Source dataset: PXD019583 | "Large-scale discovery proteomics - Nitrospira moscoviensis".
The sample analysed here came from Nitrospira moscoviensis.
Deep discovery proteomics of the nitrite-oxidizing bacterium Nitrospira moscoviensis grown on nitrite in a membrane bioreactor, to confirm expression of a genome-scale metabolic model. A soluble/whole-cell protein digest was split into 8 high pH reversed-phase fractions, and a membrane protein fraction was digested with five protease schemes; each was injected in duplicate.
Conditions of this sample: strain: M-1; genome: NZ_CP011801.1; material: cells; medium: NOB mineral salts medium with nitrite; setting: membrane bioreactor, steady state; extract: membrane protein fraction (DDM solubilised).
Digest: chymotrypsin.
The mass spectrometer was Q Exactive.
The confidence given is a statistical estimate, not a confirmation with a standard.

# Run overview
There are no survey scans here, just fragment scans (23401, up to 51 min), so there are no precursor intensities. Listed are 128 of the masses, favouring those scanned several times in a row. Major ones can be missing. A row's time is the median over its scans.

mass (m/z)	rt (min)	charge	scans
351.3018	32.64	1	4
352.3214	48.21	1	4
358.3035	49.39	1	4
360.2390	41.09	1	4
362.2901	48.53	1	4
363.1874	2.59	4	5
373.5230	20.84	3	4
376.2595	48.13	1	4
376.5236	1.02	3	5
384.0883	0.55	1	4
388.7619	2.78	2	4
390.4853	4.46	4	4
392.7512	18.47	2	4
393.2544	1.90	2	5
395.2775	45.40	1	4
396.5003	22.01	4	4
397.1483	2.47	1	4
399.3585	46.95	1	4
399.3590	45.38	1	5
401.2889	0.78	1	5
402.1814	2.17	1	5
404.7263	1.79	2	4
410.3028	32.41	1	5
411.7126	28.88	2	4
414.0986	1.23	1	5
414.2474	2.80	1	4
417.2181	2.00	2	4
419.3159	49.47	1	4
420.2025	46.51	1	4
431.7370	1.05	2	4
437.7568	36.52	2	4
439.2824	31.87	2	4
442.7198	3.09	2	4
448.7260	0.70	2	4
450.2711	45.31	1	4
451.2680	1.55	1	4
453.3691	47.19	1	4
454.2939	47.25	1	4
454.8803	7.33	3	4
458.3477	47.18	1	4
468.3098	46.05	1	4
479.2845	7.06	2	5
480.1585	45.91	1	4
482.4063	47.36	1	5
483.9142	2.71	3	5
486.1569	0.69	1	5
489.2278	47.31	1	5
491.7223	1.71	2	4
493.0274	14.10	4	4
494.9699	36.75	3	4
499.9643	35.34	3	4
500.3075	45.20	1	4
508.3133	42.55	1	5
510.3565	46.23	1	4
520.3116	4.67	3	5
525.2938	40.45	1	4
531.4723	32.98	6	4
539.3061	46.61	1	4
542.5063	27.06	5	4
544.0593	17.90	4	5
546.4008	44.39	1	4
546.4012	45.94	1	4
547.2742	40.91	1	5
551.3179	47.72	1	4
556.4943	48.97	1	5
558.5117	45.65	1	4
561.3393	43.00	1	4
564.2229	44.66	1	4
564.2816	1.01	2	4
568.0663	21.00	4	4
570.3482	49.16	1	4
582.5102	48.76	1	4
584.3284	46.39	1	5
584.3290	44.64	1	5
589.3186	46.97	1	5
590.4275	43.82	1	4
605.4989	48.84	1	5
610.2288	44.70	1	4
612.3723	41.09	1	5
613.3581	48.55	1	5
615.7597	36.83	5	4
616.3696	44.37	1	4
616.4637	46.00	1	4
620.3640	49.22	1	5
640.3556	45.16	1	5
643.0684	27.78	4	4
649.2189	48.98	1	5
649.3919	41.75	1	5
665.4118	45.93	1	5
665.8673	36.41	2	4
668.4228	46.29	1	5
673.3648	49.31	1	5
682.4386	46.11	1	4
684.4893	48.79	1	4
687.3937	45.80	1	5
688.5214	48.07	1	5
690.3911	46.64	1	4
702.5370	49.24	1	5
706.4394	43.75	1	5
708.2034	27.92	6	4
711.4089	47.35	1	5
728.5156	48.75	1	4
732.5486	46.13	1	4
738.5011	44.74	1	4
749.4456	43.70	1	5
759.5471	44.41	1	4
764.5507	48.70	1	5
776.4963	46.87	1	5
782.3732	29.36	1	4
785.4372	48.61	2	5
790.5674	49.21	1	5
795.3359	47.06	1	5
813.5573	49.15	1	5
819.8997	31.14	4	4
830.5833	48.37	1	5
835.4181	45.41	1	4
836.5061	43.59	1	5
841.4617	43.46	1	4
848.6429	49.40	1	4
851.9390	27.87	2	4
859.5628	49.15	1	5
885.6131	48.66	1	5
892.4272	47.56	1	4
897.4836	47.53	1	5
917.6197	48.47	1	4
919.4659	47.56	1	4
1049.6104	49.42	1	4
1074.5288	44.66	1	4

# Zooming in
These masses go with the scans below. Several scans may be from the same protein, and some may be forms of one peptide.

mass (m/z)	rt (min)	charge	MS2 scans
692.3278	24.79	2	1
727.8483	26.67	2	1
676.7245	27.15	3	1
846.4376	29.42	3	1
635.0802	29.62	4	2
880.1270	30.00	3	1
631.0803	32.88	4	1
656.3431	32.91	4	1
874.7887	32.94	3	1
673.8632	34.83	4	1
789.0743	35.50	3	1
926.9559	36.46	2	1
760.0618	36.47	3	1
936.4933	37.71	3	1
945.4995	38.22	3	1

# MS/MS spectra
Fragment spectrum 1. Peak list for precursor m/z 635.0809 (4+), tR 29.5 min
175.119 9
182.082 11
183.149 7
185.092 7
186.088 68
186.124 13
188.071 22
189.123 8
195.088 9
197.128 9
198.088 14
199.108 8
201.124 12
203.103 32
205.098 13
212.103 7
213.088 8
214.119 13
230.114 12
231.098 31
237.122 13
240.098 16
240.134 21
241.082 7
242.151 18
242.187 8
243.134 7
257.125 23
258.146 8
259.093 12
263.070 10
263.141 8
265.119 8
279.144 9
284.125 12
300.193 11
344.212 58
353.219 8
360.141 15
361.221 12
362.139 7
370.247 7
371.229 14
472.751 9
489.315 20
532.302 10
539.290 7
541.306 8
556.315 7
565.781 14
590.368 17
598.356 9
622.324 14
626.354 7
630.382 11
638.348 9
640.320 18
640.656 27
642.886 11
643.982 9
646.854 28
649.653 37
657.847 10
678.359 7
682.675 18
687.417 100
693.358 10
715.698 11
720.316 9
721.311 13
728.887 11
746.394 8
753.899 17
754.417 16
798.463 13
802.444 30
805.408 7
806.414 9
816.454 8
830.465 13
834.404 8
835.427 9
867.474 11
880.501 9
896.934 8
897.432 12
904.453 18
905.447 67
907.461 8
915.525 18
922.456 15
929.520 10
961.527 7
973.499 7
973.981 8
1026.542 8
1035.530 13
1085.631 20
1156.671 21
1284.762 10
Interpreted peaks: 687.417 -> y6; 186.088 -> b2; 344.212 -> y6++; 802.444 -> y7; 257.125 -> b3; 1156.671 -> y11; 1085.631 -> y10; 489.315 -> y4; 242.151 -> internal-AGI; 915.525 -> y8; 590.368 -> y5; 240.098 -> b3-NH3; 360.141 -> internal-TEE; 798.463 -> y15-CH4SO++; 830.465 -> y15++; 361.221 -> y3; 642.886 -> y12++; 1284.762 -> y12; 175.119 -> y1; 362.139 -> internal-VDM(ox); 961.527 -> y17++; 370.247 -> internal-IKAG
Proposed peptide: NAATEEYVDM(ox)IKAGIIDPTKVSR
Match probability: 99%
Source protein: Chaperonin GroEL (groEL, A0A0K2G9S5)

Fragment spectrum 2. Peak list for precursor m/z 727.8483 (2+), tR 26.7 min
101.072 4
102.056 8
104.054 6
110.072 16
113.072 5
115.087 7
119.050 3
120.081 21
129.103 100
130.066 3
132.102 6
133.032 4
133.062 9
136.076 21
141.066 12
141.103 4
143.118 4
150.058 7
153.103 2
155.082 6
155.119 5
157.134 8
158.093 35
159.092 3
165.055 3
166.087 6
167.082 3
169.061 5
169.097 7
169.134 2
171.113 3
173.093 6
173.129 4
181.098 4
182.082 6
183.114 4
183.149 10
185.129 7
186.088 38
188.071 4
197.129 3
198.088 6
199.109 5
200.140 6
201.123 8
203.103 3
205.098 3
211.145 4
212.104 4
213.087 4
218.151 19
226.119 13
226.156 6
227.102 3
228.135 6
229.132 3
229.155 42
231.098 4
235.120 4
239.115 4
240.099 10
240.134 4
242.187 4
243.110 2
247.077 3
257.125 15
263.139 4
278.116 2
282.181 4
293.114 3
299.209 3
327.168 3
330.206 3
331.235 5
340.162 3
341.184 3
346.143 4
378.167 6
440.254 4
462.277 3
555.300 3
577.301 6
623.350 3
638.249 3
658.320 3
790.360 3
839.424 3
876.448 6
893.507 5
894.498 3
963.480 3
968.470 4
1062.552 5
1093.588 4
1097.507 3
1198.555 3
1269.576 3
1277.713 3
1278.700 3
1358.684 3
Interpreted peaks: 186.088 -> b2; 158.093 -> a2; 136.076 -> Imm-Y; 218.151 -> y2; 257.125 -> b3; 240.099 -> b3-NH3; 102.056 -> Imm-E; 201.123 -> y2-NH3; 104.054 -> Imm-M; 577.301 -> y5; 200.140 -> y2-H2O; 378.167 -> internal-YVD; 169.061 -> b2-NH3; 331.235 -> y3; 346.143 -> internal-VDM; 968.470 -> y8; 239.115 -> b3-H2O; 462.277 -> y4; 229.132 -> a3; 340.162 -> b4-H2O; 1097.507 -> y9; 1198.555 -> y10; 839.424 -> y7
Proposed peptide: NAATEEYVDMIKA
Match probability: 99%
Source protein: Chaperonin GroEL (groEL, A0A0K2G9S5)

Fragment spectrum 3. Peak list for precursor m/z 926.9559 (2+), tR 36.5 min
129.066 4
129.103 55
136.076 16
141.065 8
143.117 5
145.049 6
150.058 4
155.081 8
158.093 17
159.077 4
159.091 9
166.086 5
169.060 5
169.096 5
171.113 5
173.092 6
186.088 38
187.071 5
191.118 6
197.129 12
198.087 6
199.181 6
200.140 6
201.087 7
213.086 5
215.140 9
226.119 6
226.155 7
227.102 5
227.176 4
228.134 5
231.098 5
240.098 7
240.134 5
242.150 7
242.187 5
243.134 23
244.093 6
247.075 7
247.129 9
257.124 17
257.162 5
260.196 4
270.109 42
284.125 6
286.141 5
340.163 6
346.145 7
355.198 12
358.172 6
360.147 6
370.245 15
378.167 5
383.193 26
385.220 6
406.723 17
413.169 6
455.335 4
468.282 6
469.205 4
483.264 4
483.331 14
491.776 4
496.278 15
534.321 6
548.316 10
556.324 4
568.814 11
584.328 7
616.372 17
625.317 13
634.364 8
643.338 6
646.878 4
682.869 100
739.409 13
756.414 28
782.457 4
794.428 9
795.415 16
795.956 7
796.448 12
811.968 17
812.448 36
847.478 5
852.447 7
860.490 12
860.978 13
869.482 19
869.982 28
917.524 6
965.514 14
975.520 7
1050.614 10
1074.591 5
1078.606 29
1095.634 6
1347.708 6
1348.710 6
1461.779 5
Compared with scan 2, this peptide measures about 398.22 Da heavier. Shared peaks include that scan's b2 and b3. Shifted by that mass: scan 2's y2 to 616.372 (y6 here), y4 to 860.490 (y8 here), y5 to 975.520 (y9 here).
Interpreted peaks: 186.088 -> b2; 257.124 -> b3; 158.093 -> a2; 616.372 -> y6; 136.076 -> Imm-Y; 860.490 -> y8; 247.129 -> y2; 975.520 -> y9; 240.098 -> b3-NH3; 340.163 -> b4-H2O; 358.172 -> b4; 169.060 -> b2-NH3; 1074.591 -> y10; 469.205 -> b5-H2O
Proposed peptide: NAATEEYVDMIKAGIID
Match probability: 90%
Source protein: Chaperonin GroEL (groEL, A0A0K2G9S5)

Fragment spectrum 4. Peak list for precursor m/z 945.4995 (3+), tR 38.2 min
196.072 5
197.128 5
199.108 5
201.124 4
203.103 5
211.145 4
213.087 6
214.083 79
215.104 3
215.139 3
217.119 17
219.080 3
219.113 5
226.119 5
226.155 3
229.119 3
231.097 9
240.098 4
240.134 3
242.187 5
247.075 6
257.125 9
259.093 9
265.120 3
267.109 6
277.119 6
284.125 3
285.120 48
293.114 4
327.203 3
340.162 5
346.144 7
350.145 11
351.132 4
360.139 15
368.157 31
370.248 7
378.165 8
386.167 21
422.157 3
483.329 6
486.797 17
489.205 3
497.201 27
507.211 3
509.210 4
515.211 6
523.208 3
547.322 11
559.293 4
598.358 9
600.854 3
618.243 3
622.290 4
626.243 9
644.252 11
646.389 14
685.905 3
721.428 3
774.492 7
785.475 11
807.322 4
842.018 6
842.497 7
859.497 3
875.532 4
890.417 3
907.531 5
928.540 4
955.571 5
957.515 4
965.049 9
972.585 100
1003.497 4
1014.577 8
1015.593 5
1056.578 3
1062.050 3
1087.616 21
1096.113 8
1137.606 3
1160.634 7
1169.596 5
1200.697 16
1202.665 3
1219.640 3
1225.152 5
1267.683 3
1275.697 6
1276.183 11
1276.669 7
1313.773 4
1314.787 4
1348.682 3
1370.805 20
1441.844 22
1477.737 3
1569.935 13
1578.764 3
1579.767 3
Interpreted peaks: 972.585 -> y9; 214.083 -> b2; 285.120 -> b3; 368.157 -> b4-H2O; 497.201 -> b5-H2O; 1441.844 -> y14; 386.167 -> b4; 1087.616 -> y10; 1370.805 -> y13; 486.797 -> y9++; 1200.697 -> y11; 360.139 -> internal-TEE; 646.389 -> y6; 1569.935 -> y15; 785.475 -> y15++; 644.252 -> b6; 547.322 -> y5; 257.125 -> a3; 626.243 -> b6-H2O; 259.093 -> internal-EE; 231.097 -> internal-TE; 965.049 -> y18++; 378.165 -> internal-YVD; 1096.113 -> y20++; 1014.577 -> y19++; 774.492 -> y7; 346.144 -> internal-VDM; 370.248 -> internal-IKAG; 1160.634 -> y21++; 267.109 -> b3-H2O; 515.211 -> b5; 247.075 -> internal-DM; 213.087 -> internal-DP; 842.018 -> y16++; 907.531 -> y17++; 199.108 -> internal-PT; 196.072 -> b2-H2O; 955.571 -> y9-NH3; 1225.152 -> y22++; 242.187 -> internal-IK; 203.103 -> internal-TE-CO; 201.124 -> internal-ID-CO; 807.322 -> b7; 875.532 -> y8; 509.210 -> internal-YVDM; 1314.787 -> y12 M+1; 293.114 -> internal-EY; 1313.773 -> y12; 685.905 -> y13++; 523.208 -> internal-TEEY; 229.119 -> internal-ID; 721.428 -> y14++; 600.854 -> y11++; 327.203 -> internal-PTK; 219.080 -> internal-DM-CO; 215.104 -> internal-VD; 265.120 -> internal-EY-CO; 507.211 -> internal-EYVD; 422.157 -> internal-EEY
Proposed peptide: (fo)-NAATEEYVDMIKAGIIDPTKVSRTAL
Match probability: 90%
Source protein: Chaperonin GroEL (groEL, A0A0K2G9S5)

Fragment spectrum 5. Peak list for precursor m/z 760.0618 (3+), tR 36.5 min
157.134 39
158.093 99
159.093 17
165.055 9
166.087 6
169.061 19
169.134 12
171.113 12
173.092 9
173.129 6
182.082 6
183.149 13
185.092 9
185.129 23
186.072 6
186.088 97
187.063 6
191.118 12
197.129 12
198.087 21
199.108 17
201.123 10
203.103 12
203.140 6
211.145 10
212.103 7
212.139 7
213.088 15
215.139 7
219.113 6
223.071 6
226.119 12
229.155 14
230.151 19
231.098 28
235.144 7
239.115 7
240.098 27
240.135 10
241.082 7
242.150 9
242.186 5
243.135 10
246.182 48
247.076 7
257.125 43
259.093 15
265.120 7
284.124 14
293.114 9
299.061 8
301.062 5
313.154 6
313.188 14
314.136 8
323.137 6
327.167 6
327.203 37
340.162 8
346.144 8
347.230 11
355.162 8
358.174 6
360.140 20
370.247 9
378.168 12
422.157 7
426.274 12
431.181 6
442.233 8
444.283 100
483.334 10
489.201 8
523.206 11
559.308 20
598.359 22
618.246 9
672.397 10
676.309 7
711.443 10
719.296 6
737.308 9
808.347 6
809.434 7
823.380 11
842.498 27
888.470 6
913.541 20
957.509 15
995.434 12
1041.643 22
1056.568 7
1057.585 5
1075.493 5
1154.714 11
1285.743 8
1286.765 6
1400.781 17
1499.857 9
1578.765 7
Relative to scan 3, this peptide measures about 425.27 Da heavier. The peaks in common include scan 3's b2, b3 and b4. Moved by the same mass: that scan's y2 to 672.397 (y6 here), y6 to 1041.643 (y10 here), y8 to 1285.743 (y12 here), y9 to 1400.781 (y13 here), y10 to 1499.857 (y14 here).
Interpreted peaks: 444.283 -> y4; 158.093 -> a2; 186.088 -> b2; 246.182 -> y2; 257.125 -> b3; 327.203 -> internal-PTK; 231.098 -> internal-TE; 842.498 -> y8; 240.098 -> b3-NH3; 1041.643 -> y10; 913.541 -> y9; 360.140 -> internal-TEE; 559.308 -> y5; 169.061 -> b2-NH3; 230.151 -> internal-TK; 1400.781 -> y13; 199.108 -> internal-PT; 213.088 -> internal-DP; 259.093 -> internal-EE; 229.155 -> y2-NH3; 203.103 -> internal-TE-CO; 378.168 -> internal-YVD; 171.113 -> internal-GI; 426.274 -> y4-H2O; 347.230 -> y3; 1154.714 -> y11; 523.206 -> internal-TEEY; 672.397 -> y6; 370.247 -> internal-IKAG; 173.092 -> internal-AT; 1499.857 -> y14; 293.114 -> internal-EY; 242.150 -> internal-AGI; 185.092 -> internal-DP-CO; 442.233 -> internal-DPTK; 1285.743 -> y12; 346.144 -> internal-VDM; 314.136 -> internal-DPT; 340.162 -> b4-H2O; 241.082 -> internal-EE-H2O; 212.139 -> internal-TK-H2O; 265.120 -> internal-EY-CO; 422.157 -> internal-EEY; 239.115 -> b3-H2O; 247.076 -> internal-DM; 358.174 -> b4; 431.181 -> internal-ATEE; 242.186 -> internal-IK
Proposed peptide: NAATEEYVDMIKAGIIDPTKV
Match probability: 99%
Source protein: Chaperonin GroEL (groEL, A0A0K2G9S5)

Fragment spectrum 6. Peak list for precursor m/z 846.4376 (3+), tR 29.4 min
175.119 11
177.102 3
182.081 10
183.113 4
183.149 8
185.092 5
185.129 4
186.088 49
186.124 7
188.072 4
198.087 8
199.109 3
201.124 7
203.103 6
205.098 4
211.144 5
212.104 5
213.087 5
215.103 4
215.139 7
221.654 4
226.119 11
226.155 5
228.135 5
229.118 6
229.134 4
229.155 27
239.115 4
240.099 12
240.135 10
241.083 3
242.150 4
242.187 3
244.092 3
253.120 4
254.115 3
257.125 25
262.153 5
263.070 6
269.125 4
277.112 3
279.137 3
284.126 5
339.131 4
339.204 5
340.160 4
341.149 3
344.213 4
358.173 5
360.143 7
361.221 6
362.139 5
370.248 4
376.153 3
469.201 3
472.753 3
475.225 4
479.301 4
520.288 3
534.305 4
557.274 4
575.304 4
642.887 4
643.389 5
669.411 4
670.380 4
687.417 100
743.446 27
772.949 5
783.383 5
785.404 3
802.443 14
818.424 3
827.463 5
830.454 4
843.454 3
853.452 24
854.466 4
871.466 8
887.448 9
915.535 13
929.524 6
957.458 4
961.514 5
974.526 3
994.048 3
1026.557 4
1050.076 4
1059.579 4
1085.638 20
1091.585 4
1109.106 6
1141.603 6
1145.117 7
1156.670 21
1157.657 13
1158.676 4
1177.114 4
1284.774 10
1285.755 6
The same neutral mass as scan 1, at another charge and at about the same time. The peaks in common include that scan's y6++, y7, y8, y10, y11, y12, y12++ and y15++.
Interpreted peaks: 687.417 -> y6; 186.088 -> b2; 257.125 -> b3; 1156.670 -> y11; 1085.638 -> y10; 802.443 -> y7; 915.535 -> y8; 240.099 -> b3-NH3; 175.119 -> y1; 1284.774 -> y12; 360.143 -> internal-TEE; 201.124 -> internal-ID-CO; 263.070 -> internal-DM(ox); 229.118 -> internal-ID; 361.221 -> y3; 362.139 -> internal-VDM(ox); 213.087 -> internal-DP; 358.173 -> b4; 262.153 -> y2; 643.389 -> y12++ M+1; 185.092 -> internal-DP-CO; 772.949 -> y14++; 215.103 -> internal-VD; 340.160 -> b4-H2O; 344.213 -> y6++; 370.248 -> internal-IKAG; 239.115 -> b3-H2O; 642.887 -> y12++; 830.454 -> y15++; 669.411 -> y6-H2O; 229.134 -> a3; 475.225 -> internal-VDM(ox)I; 242.150 -> internal-AGI; 341.149 -> b4-NH3; 376.153 -> internal-DM(ox)I; 469.201 -> b5-H2O; 199.109 -> internal-PT; 242.187 -> internal-IK
Proposed peptide: NAATEEYVDM(ox)IKAGIIDPTKVSR
Match probability: 99%
Source protein: Chaperonin GroEL (groEL, A0A0K2G9S5)

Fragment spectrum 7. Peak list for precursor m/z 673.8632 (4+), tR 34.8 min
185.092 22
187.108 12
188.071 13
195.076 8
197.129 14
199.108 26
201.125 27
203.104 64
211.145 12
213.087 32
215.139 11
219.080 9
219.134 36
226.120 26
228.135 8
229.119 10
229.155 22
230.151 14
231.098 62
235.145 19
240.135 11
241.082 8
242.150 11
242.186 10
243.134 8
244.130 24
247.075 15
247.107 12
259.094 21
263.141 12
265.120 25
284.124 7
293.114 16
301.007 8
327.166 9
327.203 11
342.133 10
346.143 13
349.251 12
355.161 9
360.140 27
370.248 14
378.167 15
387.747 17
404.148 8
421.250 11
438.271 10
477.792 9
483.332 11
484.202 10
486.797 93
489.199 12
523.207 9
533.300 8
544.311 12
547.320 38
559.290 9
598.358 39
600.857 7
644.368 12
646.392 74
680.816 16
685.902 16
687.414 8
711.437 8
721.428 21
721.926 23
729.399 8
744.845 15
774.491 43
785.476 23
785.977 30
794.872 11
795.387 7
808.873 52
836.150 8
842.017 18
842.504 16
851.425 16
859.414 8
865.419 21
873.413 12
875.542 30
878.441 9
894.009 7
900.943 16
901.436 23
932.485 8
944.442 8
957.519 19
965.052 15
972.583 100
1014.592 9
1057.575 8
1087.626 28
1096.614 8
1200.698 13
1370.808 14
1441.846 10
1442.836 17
Against scan 4, the neutral mass is about 142.05 Da lighter. Recurring here: that scan's y13, y13++, y14, y14++, y15++, y16++, y18++ and y19++.
Interpreted peaks: 972.583 -> y9; 486.797 -> y9++; 646.392 -> y6; 774.491 -> y7; 547.320 -> y5; 875.542 -> y8; 785.977 -> y15++ M+1; 1087.626 -> y10; 360.140 -> internal-TEE; 226.120 -> b3-H2O; 244.130 -> b3; 785.476 -> y15++; 721.926 -> y14++ M+1; 721.428 -> y14++; 842.017 -> y16++; 387.747 -> y7++; 685.902 -> y13++; 900.943 -> b17-NH3++; 965.052 -> y18++; 378.167 -> internal-YVD; 370.248 -> internal-IKAG; 1370.808 -> y13; 1200.698 -> y11; 346.143 -> internal-VDM; 544.311 -> y10++; 327.203 -> internal-PTK; 242.150 -> internal-AGI; 1441.846 -> y14; 484.202 -> b5-H2O; 438.271 -> y8++; 342.133 -> internal-TEE-H2O; 355.161 -> b4-H2O; 477.792 -> y9-H2O++; 523.207 -> internal-TEEY; 1014.592 -> y19++; 600.857 -> y11++
Proposed peptide: AATEEYVDMIKAGIIDPTKVSRTAL
Match probability: 99%
Source protein: Chaperonin GroEL (groEL, A0A0K2G9S5)

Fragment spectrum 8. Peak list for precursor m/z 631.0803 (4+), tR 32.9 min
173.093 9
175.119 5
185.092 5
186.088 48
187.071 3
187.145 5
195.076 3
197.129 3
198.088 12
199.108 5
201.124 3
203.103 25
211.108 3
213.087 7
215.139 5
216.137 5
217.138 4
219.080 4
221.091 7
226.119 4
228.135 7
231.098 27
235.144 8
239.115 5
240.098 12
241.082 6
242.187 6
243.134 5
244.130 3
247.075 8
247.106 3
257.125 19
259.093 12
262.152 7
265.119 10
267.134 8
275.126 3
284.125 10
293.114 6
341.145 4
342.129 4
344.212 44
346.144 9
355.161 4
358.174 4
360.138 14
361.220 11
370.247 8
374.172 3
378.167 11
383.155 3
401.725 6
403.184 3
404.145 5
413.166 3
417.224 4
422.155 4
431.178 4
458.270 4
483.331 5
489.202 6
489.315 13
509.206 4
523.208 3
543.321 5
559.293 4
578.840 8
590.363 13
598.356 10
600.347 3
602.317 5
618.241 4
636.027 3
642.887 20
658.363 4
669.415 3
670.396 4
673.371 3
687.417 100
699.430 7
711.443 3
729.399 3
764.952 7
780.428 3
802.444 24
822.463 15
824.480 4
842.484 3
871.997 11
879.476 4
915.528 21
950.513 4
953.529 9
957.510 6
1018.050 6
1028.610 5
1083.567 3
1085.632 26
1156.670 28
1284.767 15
Compared with scan 6, the neutral mass is about 16.00 Da lighter. The peaks in common include scan 6's y6, y6++, y7, y8, y10, y11, y12 and y12++. Shifted by that mass, divided by the ion's charge: that scan's y14++ to 764.952, y15++ to 822.463.
Interpreted peaks: 687.417 -> y6; 186.088 -> b2; 344.212 -> y6++; 1156.670 -> y11; 231.098 -> internal-TE; 1085.632 -> y10; 203.103 -> internal-TE-CO; 802.444 -> y7; 915.528 -> y8; 642.887 -> y12++; 257.125 -> b3; 822.463 -> y15++; 1284.767 -> y12; 360.138 -> internal-TEE; 590.363 -> y5; 489.315 -> y4; 259.093 -> internal-EE; 240.098 -> b3-NH3; 361.220 -> y3; 871.997 -> y16++; 378.167 -> internal-YVD; 265.119 -> internal-EY-CO; 346.144 -> internal-VDM; 173.093 -> internal-AT; 953.529 -> y17++; 247.075 -> internal-DM; 370.247 -> internal-IKAG; 578.840 -> y11++; 213.087 -> internal-DP; 699.430 -> y13++; 262.152 -> y2; 764.952 -> y14++; 1018.050 -> y18++; 293.114 -> internal-EY; 241.082 -> internal-EE-H2O; 242.187 -> internal-IK; 401.725 -> y7++; 199.108 -> internal-PT; 175.119 -> y1; 1028.610 -> y9; 543.321 -> y10++; 185.092 -> internal-DP-CO; 404.145 -> internal-EEY-H2O; 239.115 -> b3-H2O; 422.155 -> internal-EEY; 670.396 -> y6-NH3; 358.174 -> b4; 219.080 -> internal-DM-CO; 342.129 -> internal-TEE-H2O; 341.145 -> b4-NH3; 509.206 -> internal-YVDM; 431.178 -> internal-ATEE; 226.119 -> internal-AAT-H2O; 458.270 -> y8++; 636.027 -> y17+++; 523.208 -> internal-TEEY; 244.130 -> internal-AAT
Proposed peptide: NAATEEYVDMIKAGIIDPTKVSR
Match probability: 99%
Source protein: Chaperonin GroEL (groEL, A0A0K2G9S5)

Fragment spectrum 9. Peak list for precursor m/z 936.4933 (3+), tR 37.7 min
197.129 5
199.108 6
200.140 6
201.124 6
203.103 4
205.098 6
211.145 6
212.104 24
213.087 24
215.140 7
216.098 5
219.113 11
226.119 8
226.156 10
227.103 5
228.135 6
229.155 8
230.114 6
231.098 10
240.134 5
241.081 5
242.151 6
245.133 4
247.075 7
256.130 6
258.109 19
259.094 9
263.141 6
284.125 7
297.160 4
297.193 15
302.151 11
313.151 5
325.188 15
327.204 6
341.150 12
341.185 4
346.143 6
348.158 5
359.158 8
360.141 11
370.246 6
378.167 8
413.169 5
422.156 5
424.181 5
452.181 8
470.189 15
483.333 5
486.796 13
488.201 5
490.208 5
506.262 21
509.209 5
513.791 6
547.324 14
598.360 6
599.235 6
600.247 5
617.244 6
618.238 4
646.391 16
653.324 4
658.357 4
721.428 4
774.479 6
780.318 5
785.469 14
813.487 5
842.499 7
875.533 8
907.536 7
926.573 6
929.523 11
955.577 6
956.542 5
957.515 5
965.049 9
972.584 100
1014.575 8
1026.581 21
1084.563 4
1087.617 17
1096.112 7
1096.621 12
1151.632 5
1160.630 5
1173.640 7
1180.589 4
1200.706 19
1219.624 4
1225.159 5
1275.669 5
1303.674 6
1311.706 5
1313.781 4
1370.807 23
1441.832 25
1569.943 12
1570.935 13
Against scan 4, the neutral mass is about 27.02 Da lighter. The peaks in common include that scan's y15, y15++, y17++, y18++, y19++, y20++, y21++ and y22++. Moved by the same mass: that scan's b3 to 258.109, b4 to 359.158, b5 to 488.201, b6 to 617.244, b7 to 780.318.
Interpreted peaks: 972.584 -> y9; 1441.832 -> y14; 213.087 -> internal-DP; 1370.807 -> y13; 1200.706 -> y11; 258.109 -> b3; 1087.617 -> y10; 646.391 -> y6; 470.189 -> b5-H2O; 547.324 -> y5; 785.469 -> y15++; 1570.935 -> y15 M+1; 486.796 -> y9++; 1096.621 -> y20++ M+1; 1569.943 -> y15; 341.150 -> b4-H2O; 360.141 -> internal-TEE; 231.098 -> internal-TE; 965.049 -> y18++; 259.094 -> internal-EE; 378.167 -> internal-YVD; 1014.575 -> y19++; 359.158 -> b4; 875.533 -> y8; 1096.112 -> y20++; 247.075 -> internal-DM; 907.536 -> y17++; 599.235 -> b6-H2O; 370.246 -> internal-IKAG; 199.108 -> internal-PT; 774.479 -> y7; 242.151 -> internal-AGI; 346.143 -> internal-VDM; 230.114 -> a3; 617.244 -> b6; 327.204 -> internal-PTK; 263.141 -> internal-YV; 200.140 -> internal-KA; 509.209 -> internal-YVDM; 1160.630 -> y21++; 422.156 -> internal-EEY; 780.318 -> b7; 1275.669 -> y23++; 1225.159 -> y22++; 956.542 -> y18-NH3++; 488.201 -> b5; 1151.632 -> y21-H2O++; 241.081 -> b3-NH3; 203.103 -> internal-TE-CO; 721.428 -> y14++; 1313.781 -> y12; 245.133 -> internal-MI
Proposed peptide: N(deam)AATEEYVDMIKAGIIDPTKVSRTAL
Match probability: 95%
Source protein: Chaperonin GroEL (groEL, A0A0K2G9S5)

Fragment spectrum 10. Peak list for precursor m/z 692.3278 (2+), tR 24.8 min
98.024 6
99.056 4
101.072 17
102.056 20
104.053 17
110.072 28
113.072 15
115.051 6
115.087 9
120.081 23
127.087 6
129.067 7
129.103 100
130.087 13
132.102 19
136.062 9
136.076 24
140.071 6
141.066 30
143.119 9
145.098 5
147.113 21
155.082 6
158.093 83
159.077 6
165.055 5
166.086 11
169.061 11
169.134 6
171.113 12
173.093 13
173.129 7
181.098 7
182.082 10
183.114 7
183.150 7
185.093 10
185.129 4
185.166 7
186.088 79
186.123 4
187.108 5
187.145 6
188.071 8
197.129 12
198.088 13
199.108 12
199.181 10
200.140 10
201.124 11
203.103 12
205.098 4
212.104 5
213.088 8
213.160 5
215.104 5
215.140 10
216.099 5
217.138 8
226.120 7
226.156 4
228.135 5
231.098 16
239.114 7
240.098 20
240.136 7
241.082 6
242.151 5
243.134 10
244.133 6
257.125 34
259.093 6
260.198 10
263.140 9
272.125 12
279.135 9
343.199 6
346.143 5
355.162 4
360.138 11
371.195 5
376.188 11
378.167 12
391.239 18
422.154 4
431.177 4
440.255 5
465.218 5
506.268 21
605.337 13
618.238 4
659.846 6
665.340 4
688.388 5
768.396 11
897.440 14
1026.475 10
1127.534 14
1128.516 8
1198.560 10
Against scan 2, this peptide measures about 71.04 Da lighter. Shared peaks include that scan's b2 and b3. Moved by the same mass: that scan's y2 to 147.113 (y1 here), y3 to 260.198 (y2 here), y4 to 391.239 (y3 here), y5 to 506.268 (y4 here), y7 to 768.396 (y6 here).
Interpreted peaks: 129.103 -> y1-H2O; 158.093 -> a2; 186.088 -> b2; 257.125 -> b3; 136.076 -> Imm-Y; 147.113 -> y1; 506.268 -> y4; 240.098 -> b3-NH3; 102.056 -> Imm-E; 391.239 -> y3; 104.053 -> Imm-M; 897.440 -> y7; 1127.534 -> y9; 130.087 -> y1-NH3; 605.337 -> y5; 378.167 -> internal-YVD; 169.061 -> b2-NH3; 376.188 -> y6-NH3++; 768.396 -> y6; 360.138 -> internal-TEE; 1026.475 -> y8; 260.198 -> y2; 1198.560 -> y10; 239.114 -> b3-H2O; 346.143 -> internal-VDM; 431.177 -> internal-ATEE; 422.154 -> internal-EEY
Proposed peptide: NAATEEYVDMIK
Match probability: 99%
Source protein: Chaperonin GroEL (groEL, A0A0K2G9S5)

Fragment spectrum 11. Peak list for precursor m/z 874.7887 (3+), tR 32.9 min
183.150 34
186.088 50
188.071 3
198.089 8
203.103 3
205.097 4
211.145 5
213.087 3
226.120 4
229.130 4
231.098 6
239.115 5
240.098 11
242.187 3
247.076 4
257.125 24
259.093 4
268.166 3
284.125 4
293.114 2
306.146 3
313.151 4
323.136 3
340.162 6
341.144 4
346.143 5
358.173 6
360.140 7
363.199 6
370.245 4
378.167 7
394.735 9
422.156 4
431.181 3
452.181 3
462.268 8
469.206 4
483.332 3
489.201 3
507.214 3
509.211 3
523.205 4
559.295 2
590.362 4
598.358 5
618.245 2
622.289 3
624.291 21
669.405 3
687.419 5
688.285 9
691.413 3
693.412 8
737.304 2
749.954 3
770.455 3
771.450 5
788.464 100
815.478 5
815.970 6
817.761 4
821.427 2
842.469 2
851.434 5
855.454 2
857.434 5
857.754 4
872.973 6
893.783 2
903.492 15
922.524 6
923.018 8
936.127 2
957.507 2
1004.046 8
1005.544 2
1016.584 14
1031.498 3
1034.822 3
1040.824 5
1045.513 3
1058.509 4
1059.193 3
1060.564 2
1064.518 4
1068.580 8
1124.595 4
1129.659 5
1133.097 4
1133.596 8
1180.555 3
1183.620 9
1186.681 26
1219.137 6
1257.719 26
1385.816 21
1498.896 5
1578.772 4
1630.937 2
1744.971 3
Compared with scan 8, this peptide measures about 101.05 Da heavier. Shared peaks include scan 8's b2, b3 and b4. Shifted by that mass: scan 8's y2 to 363.199 (y3 here), y3 to 462.268 (y4 here), y4 to 590.362 (y5 here), y5 to 691.413 (y6 here), y6 to 788.464 (y7 here).
Interpreted peaks: 788.464 -> y7; 186.088 -> b2; 1257.719 -> y12; 1186.681 -> y11; 257.125 -> b3; 1385.816 -> y13; 903.492 -> y8; 1016.584 -> y9; 240.098 -> b3-NH3; 1183.620 -> y21++; 394.735 -> y7++; 462.268 -> y4; 1004.046 -> y18++; 693.412 -> y13++; 923.018 -> y17++ M+1; 1068.580 -> y19++; 1133.596 -> y20++ M+1; 378.167 -> internal-YVD; 360.140 -> internal-TEE; 1219.137 -> y22++; 340.162 -> b4-H2O; 231.098 -> internal-TE; 358.173 -> b4; 922.524 -> y17++; 363.199 -> y3; 815.478 -> y15++; 1129.659 -> y10; 1498.896 -> y14; 239.115 -> b3-H2O; 346.143 -> internal-VDM; 851.434 -> b16-H2O++; 259.093 -> internal-EE; 1133.097 -> y20++; 341.144 -> b4-NH3; 370.245 -> internal-IKAG; 523.205 -> internal-TEEY; 590.362 -> y5; 247.076 -> internal-DM; 229.130 -> a3; 469.206 -> b5-H2O; 422.156 -> internal-EEY; 242.187 -> internal-IK; 509.211 -> internal-YVDM; 203.103 -> internal-TE-CO; 1744.971 -> y16; 213.087 -> internal-DP; 770.455 -> y7-H2O; 691.413 -> y6; 431.181 -> internal-ATEE; 749.954 -> y14++; 669.405 -> internal-PTKVSR; 293.114 -> internal-EY
Proposed peptide: NAATEEYVDMIKAGIIDPTKVSRT
Match probability: 99%
Source protein: Chaperonin GroEL (groEL, A0A0K2G9S5)

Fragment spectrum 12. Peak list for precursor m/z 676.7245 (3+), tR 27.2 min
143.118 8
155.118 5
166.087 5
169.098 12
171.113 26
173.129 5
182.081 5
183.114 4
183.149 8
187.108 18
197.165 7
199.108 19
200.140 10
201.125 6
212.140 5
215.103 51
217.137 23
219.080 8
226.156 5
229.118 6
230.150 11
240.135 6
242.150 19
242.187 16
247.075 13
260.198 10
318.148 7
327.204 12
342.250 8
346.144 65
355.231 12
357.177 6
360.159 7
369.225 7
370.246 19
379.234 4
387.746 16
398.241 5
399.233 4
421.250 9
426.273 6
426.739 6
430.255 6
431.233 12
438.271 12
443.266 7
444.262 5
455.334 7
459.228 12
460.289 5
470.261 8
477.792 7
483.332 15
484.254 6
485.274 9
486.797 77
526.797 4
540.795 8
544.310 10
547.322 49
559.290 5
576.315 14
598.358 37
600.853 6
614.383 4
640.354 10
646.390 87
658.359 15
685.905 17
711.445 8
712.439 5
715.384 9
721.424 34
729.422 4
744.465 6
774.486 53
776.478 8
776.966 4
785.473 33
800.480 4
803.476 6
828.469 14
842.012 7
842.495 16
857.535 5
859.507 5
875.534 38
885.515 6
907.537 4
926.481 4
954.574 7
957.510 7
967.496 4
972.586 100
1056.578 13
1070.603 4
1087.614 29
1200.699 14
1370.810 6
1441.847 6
Compared with scan 7, the neutral mass is about 664.27 Da lighter. Recurring here: scan 7's y11, y11++, y13, y13++, y14, y14++, y15++ and y16++.
Interpreted peaks: 972.586 -> y9; 646.390 -> y6; 486.797 -> y9++; 346.144 -> b3; 774.486 -> y7; 215.103 -> b2; 547.322 -> y5; 875.534 -> y8; 721.424 -> y14++; 785.473 -> y15++; 1087.614 -> y10; 171.113 -> internal-GI; 242.150 -> internal-AGI; 199.108 -> internal-PT; 370.246 -> internal-IKAG; 187.108 -> a2; 685.905 -> y13++; 387.746 -> y7++; 242.187 -> internal-IK; 658.359 -> b6; 1200.699 -> y11; 828.469 -> b8; 1056.578 -> b10; 247.075 -> internal-DM; 327.204 -> internal-PTK; 431.233 -> a4; 459.228 -> b4; 438.271 -> y8++; 230.150 -> internal-TK; 640.354 -> b6-H2O; 200.140 -> internal-KA; 544.310 -> y10++; 715.384 -> b7; 143.118 -> internal-GI-CO; 219.080 -> internal-DM-CO; 954.574 -> y9-H2O; 443.266 -> y4-NH3; 477.792 -> y9-H2O++; 360.159 -> internal-DMI; 842.012 -> y16++; 318.148 -> a3; 600.853 -> y11++; 1441.847 -> y14; 201.125 -> internal-ID-CO; 426.273 -> internal-PTKV; 229.118 -> internal-ID; 1370.810 -> y13; 212.140 -> internal-TK-H2O; 444.262 -> internal-MIKA; 460.289 -> y4; 379.234 -> y7-NH3++; 776.966 -> y15-NH3++; 907.537 -> y17++
Proposed peptide: VDMIKAGIIDPTKVSRTAL
Match probability: 99%
Source protein: Chaperonin GroEL (groEL, A0A0K2G9S5)

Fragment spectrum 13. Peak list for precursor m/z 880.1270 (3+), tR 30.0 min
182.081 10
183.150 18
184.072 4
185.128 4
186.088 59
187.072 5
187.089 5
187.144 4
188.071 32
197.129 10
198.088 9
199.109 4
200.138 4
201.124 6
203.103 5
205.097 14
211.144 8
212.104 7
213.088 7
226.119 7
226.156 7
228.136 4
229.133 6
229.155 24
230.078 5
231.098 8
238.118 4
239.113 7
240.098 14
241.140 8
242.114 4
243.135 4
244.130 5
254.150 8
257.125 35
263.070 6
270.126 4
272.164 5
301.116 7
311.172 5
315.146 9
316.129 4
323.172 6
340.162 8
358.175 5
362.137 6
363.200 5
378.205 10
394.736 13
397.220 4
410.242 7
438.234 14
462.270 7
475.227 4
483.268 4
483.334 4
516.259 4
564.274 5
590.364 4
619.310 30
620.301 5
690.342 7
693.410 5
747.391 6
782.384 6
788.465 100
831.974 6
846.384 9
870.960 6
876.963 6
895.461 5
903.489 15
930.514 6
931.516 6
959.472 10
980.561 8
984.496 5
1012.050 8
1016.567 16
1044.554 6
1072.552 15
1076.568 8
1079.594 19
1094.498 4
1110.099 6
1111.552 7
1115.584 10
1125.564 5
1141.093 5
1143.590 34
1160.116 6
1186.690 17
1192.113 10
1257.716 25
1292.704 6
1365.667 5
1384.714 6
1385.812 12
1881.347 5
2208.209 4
Compared with scan 11, the neutral mass is about 16.01 Da heavier. Shared peaks include that scan's y7, y7++, y8, y9, y11, y12, y13 and y13++. Shifted by that mass, divided by the ion's charge: that scan's y17++ to 930.514, y18++ to 1012.050, y19++ to 1076.568, y20++ to 1141.093.
Interpreted peaks: 788.465 -> y7; 186.088 -> b2; 257.125 -> b3; 1257.716 -> y12; 1186.690 -> y11; 1016.567 -> y9; 903.489 -> y8; 240.098 -> b3-NH3; 394.736 -> y7++; 1385.812 -> y13; 1012.050 -> y18++; 1076.568 -> y19++; 340.162 -> b4-H2O; 239.113 -> b3-H2O; 226.119 -> internal-AAT-H2O; 462.270 -> y4; 229.133 -> a3; 362.137 -> internal-VDM(ox); 930.514 -> y17++; 693.410 -> y13++; 358.175 -> b4; 363.200 -> y3; 1141.093 -> y20++; 244.130 -> internal-AAT; 590.364 -> y5
Proposed peptide: NAATEEYVDM(ox)IKAGIIDPTKVSRT
Match probability: 90%
Source protein: Chaperonin GroEL (groEL, A0A0K2G9S5)

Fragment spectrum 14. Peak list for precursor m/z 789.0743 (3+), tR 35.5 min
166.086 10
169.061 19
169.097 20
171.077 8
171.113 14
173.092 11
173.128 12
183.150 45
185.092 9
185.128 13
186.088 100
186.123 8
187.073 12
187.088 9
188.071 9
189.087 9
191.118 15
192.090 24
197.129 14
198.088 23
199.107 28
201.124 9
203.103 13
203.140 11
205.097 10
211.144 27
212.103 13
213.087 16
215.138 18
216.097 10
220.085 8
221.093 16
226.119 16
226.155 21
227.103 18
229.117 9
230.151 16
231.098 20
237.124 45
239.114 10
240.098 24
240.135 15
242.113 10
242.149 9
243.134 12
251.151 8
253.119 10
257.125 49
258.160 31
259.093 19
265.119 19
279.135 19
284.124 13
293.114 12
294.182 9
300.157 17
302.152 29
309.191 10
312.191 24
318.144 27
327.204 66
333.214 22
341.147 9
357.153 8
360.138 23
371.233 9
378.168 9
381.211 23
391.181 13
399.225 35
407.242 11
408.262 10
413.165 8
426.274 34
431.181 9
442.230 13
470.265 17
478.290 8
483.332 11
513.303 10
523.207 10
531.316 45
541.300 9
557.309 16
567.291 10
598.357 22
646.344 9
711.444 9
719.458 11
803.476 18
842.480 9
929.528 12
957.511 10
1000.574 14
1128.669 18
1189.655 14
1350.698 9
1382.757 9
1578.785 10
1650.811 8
Relative to scan 5, this peptide measures about 87.04 Da heavier. The peaks in common include that scan's b2 and b3. Moved by the same mass: scan 5's y2 to 333.214 (y3 here), y4 to 531.316 (y5 here), y5 to 646.344 (y6 here), y8 to 929.528 (y9 here), y9 to 1000.574 (y10 here).
Interpreted peaks: 186.088 -> b2; 257.125 -> b3; 531.316 -> y5; 240.098 -> b3-NH3; 333.214 -> y3; 169.061 -> b2-NH3; 1128.669 -> y11; 1000.574 -> y10; 929.528 -> y9; 239.114 -> b3-H2O; 513.303 -> y5-H2O; 646.344 -> y6; 341.147 -> b4-NH3
Proposed peptide: NAATEEYVDMIKAGIIDPTKVS
Match probability: 90%
Source protein: Chaperonin GroEL (groEL, A0A0K2G9S5)

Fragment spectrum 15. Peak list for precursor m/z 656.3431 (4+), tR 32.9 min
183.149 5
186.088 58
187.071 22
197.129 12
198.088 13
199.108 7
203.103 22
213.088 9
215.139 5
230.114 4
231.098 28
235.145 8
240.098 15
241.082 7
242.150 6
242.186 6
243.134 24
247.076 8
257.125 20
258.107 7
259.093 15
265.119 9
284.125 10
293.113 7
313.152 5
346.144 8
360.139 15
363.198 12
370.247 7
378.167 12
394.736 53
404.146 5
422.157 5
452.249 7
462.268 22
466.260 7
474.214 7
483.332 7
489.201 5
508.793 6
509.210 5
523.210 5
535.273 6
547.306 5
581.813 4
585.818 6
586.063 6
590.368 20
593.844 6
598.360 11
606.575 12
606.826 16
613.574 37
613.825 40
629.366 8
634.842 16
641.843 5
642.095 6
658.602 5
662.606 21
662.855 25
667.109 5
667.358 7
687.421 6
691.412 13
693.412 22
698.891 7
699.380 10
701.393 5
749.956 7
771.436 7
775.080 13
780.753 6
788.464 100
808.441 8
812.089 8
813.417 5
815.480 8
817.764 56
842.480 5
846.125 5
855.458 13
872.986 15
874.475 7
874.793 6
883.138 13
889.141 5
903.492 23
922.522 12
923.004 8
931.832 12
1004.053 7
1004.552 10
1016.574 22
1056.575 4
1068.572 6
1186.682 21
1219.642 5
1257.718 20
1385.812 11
Same neutral mass as scan 11, in a different charge state and at about the same time. The peaks in common include that scan's y12, y13, y13++, y14++, y15++, y17++, y18++ and y19++.
Interpreted peaks: 788.464 -> y7; 186.088 -> b2; 394.736 -> y7++; 231.098 -> internal-TE; 903.492 -> y8; 693.412 -> y13++; 462.268 -> y4; 203.103 -> internal-TE-CO; 1016.574 -> y9; 1186.682 -> y11; 257.125 -> b3; 1257.718 -> y12; 590.368 -> y5; 360.139 -> internal-TEE; 872.986 -> y16++; 240.098 -> b3-NH3; 259.093 -> internal-EE; 691.412 -> y6; 363.198 -> y3; 378.167 -> internal-YVD; 922.522 -> y17++; 1385.812 -> y13; 1004.552 -> y18++ M+1; 213.088 -> internal-DP; 265.119 -> internal-EY-CO; 629.366 -> y12++; 815.480 -> y15++; 346.144 -> internal-VDM; 247.076 -> internal-DM; 749.956 -> y14++; 293.113 -> internal-EY; 1004.053 -> y18++; 452.249 -> y8++; 199.108 -> internal-PT; 370.247 -> internal-IKAG; 241.082 -> internal-EE-H2O; 771.436 -> y7-NH3; 874.793 -> prec+++; 242.186 -> internal-IK; 508.793 -> y9++; 593.844 -> y11++; 242.150 -> internal-AGI; 1068.572 -> y19++; 422.157 -> internal-EEY; 404.146 -> internal-EEY-H2O; 509.210 -> internal-YVDM
Proposed peptide: NAATEEYVDMIKAGIIDPTKVSRT
Match probability: 99%
Source protein: Chaperonin GroEL (groEL, A0A0K2G9S5)

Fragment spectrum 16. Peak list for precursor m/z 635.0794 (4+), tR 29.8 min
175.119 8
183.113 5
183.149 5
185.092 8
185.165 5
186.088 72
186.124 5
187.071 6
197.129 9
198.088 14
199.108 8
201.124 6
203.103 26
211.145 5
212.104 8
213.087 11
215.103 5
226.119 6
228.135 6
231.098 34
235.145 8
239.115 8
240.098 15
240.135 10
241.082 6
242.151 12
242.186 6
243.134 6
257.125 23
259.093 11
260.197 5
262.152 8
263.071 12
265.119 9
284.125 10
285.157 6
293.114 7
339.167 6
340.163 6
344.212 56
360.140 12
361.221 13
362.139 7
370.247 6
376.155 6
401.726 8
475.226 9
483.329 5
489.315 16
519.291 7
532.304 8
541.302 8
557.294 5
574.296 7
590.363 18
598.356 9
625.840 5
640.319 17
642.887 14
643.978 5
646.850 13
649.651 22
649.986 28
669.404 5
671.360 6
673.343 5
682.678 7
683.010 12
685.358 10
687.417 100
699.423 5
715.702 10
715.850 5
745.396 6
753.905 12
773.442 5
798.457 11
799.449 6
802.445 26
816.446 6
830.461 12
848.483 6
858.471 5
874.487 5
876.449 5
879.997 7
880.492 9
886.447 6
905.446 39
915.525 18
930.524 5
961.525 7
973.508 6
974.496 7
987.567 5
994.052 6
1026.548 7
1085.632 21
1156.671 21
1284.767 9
Same neutral mass as scan 6, at another charge and at about the same time. The peaks in common include that scan's y6++, y7, y8, y10, y11, y12, y12++ and y15++.
Interpreted peaks: 687.417 -> y6; 186.088 -> b2; 344.212 -> y6++; 231.098 -> internal-TE; 203.103 -> internal-TE-CO; 802.445 -> y7; 257.125 -> b3; 1085.632 -> y10; 1156.671 -> y11; 590.363 -> y5; 915.525 -> y8; 489.315 -> y4; 240.098 -> b3-NH3; 642.887 -> y12++; 361.221 -> y3; 360.140 -> internal-TEE; 830.461 -> y15++; 263.071 -> internal-DM(ox); 242.151 -> internal-AGI; 259.093 -> internal-EE; 213.087 -> internal-DP; 798.457 -> y15-CH4SO++; 880.492 -> y16++ M+1; 475.226 -> internal-VDM(ox)I; 265.119 -> internal-EY-CO; 1284.767 -> y12; 239.115 -> b3-H2O; 175.119 -> y1; 185.092 -> internal-DP-CO; 199.108 -> internal-PT; 401.726 -> y7++; 262.152 -> y2; 362.139 -> internal-VDM(ox); 961.525 -> y17++; 293.114 -> internal-EY; 879.997 -> y16++; 241.082 -> internal-EE-H2O; 340.163 -> b4-H2O; 376.155 -> internal-DM(ox)I; 370.247 -> internal-IKAG; 242.186 -> internal-IK; 669.404 -> y6-H2O; 699.423 -> y13++; 215.103 -> internal-VD
Proposed peptide: NAATEEYVDM(ox)IKAGIIDPTKVSR
Match probability: 99%
Source protein: Chaperonin GroEL (groEL, A0A0K2G9S5)

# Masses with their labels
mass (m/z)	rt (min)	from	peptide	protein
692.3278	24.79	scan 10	NAATEEYVDMIK	groEL
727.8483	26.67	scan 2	NAATEEYVDMIKA	groEL
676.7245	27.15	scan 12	VDMIKAGIIDPTKVSRTAL	groEL
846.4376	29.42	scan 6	NAATEEYVDM(ox)IKAGIIDPTKVSR	groEL
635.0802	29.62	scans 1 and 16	NAATEEYVDM(ox)IKAGIIDPTKVSR	groEL
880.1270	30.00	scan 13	NAATEEYVDM(ox)IKAGIIDPTKVSRT	groEL
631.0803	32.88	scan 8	NAATEEYVDMIKAGIIDPTKVSR	groEL
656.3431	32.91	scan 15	NAATEEYVDMIKAGIIDPTKVSRT	groEL
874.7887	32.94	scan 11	NAATEEYVDMIKAGIIDPTKVSRT	groEL
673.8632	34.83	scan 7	AATEEYVDMIKAGIIDPTKVSRTAL	groEL
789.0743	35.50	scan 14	NAATEEYVDMIKAGIIDPTKVS	groEL
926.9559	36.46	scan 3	NAATEEYVDMIKAGIID	groEL
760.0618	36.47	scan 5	NAATEEYVDMIKAGIIDPTKV	groEL
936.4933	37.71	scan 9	N(deam)AATEEYVDMIKAGIIDPTKVSRTAL	groEL
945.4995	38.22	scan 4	(fo)-NAATEEYVDMIKAGIIDPTKVSRTAL	groEL

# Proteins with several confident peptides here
- Scans 1, 2, 3, 4, 5, 6, 7, 8, 9, 10, 11, 12, 13, 14, 15 and 16: 10 peptides of Chaperonin GroEL (groEL, A0A0K2G9S5). These scans cover residues 478-503 of its 545 residues.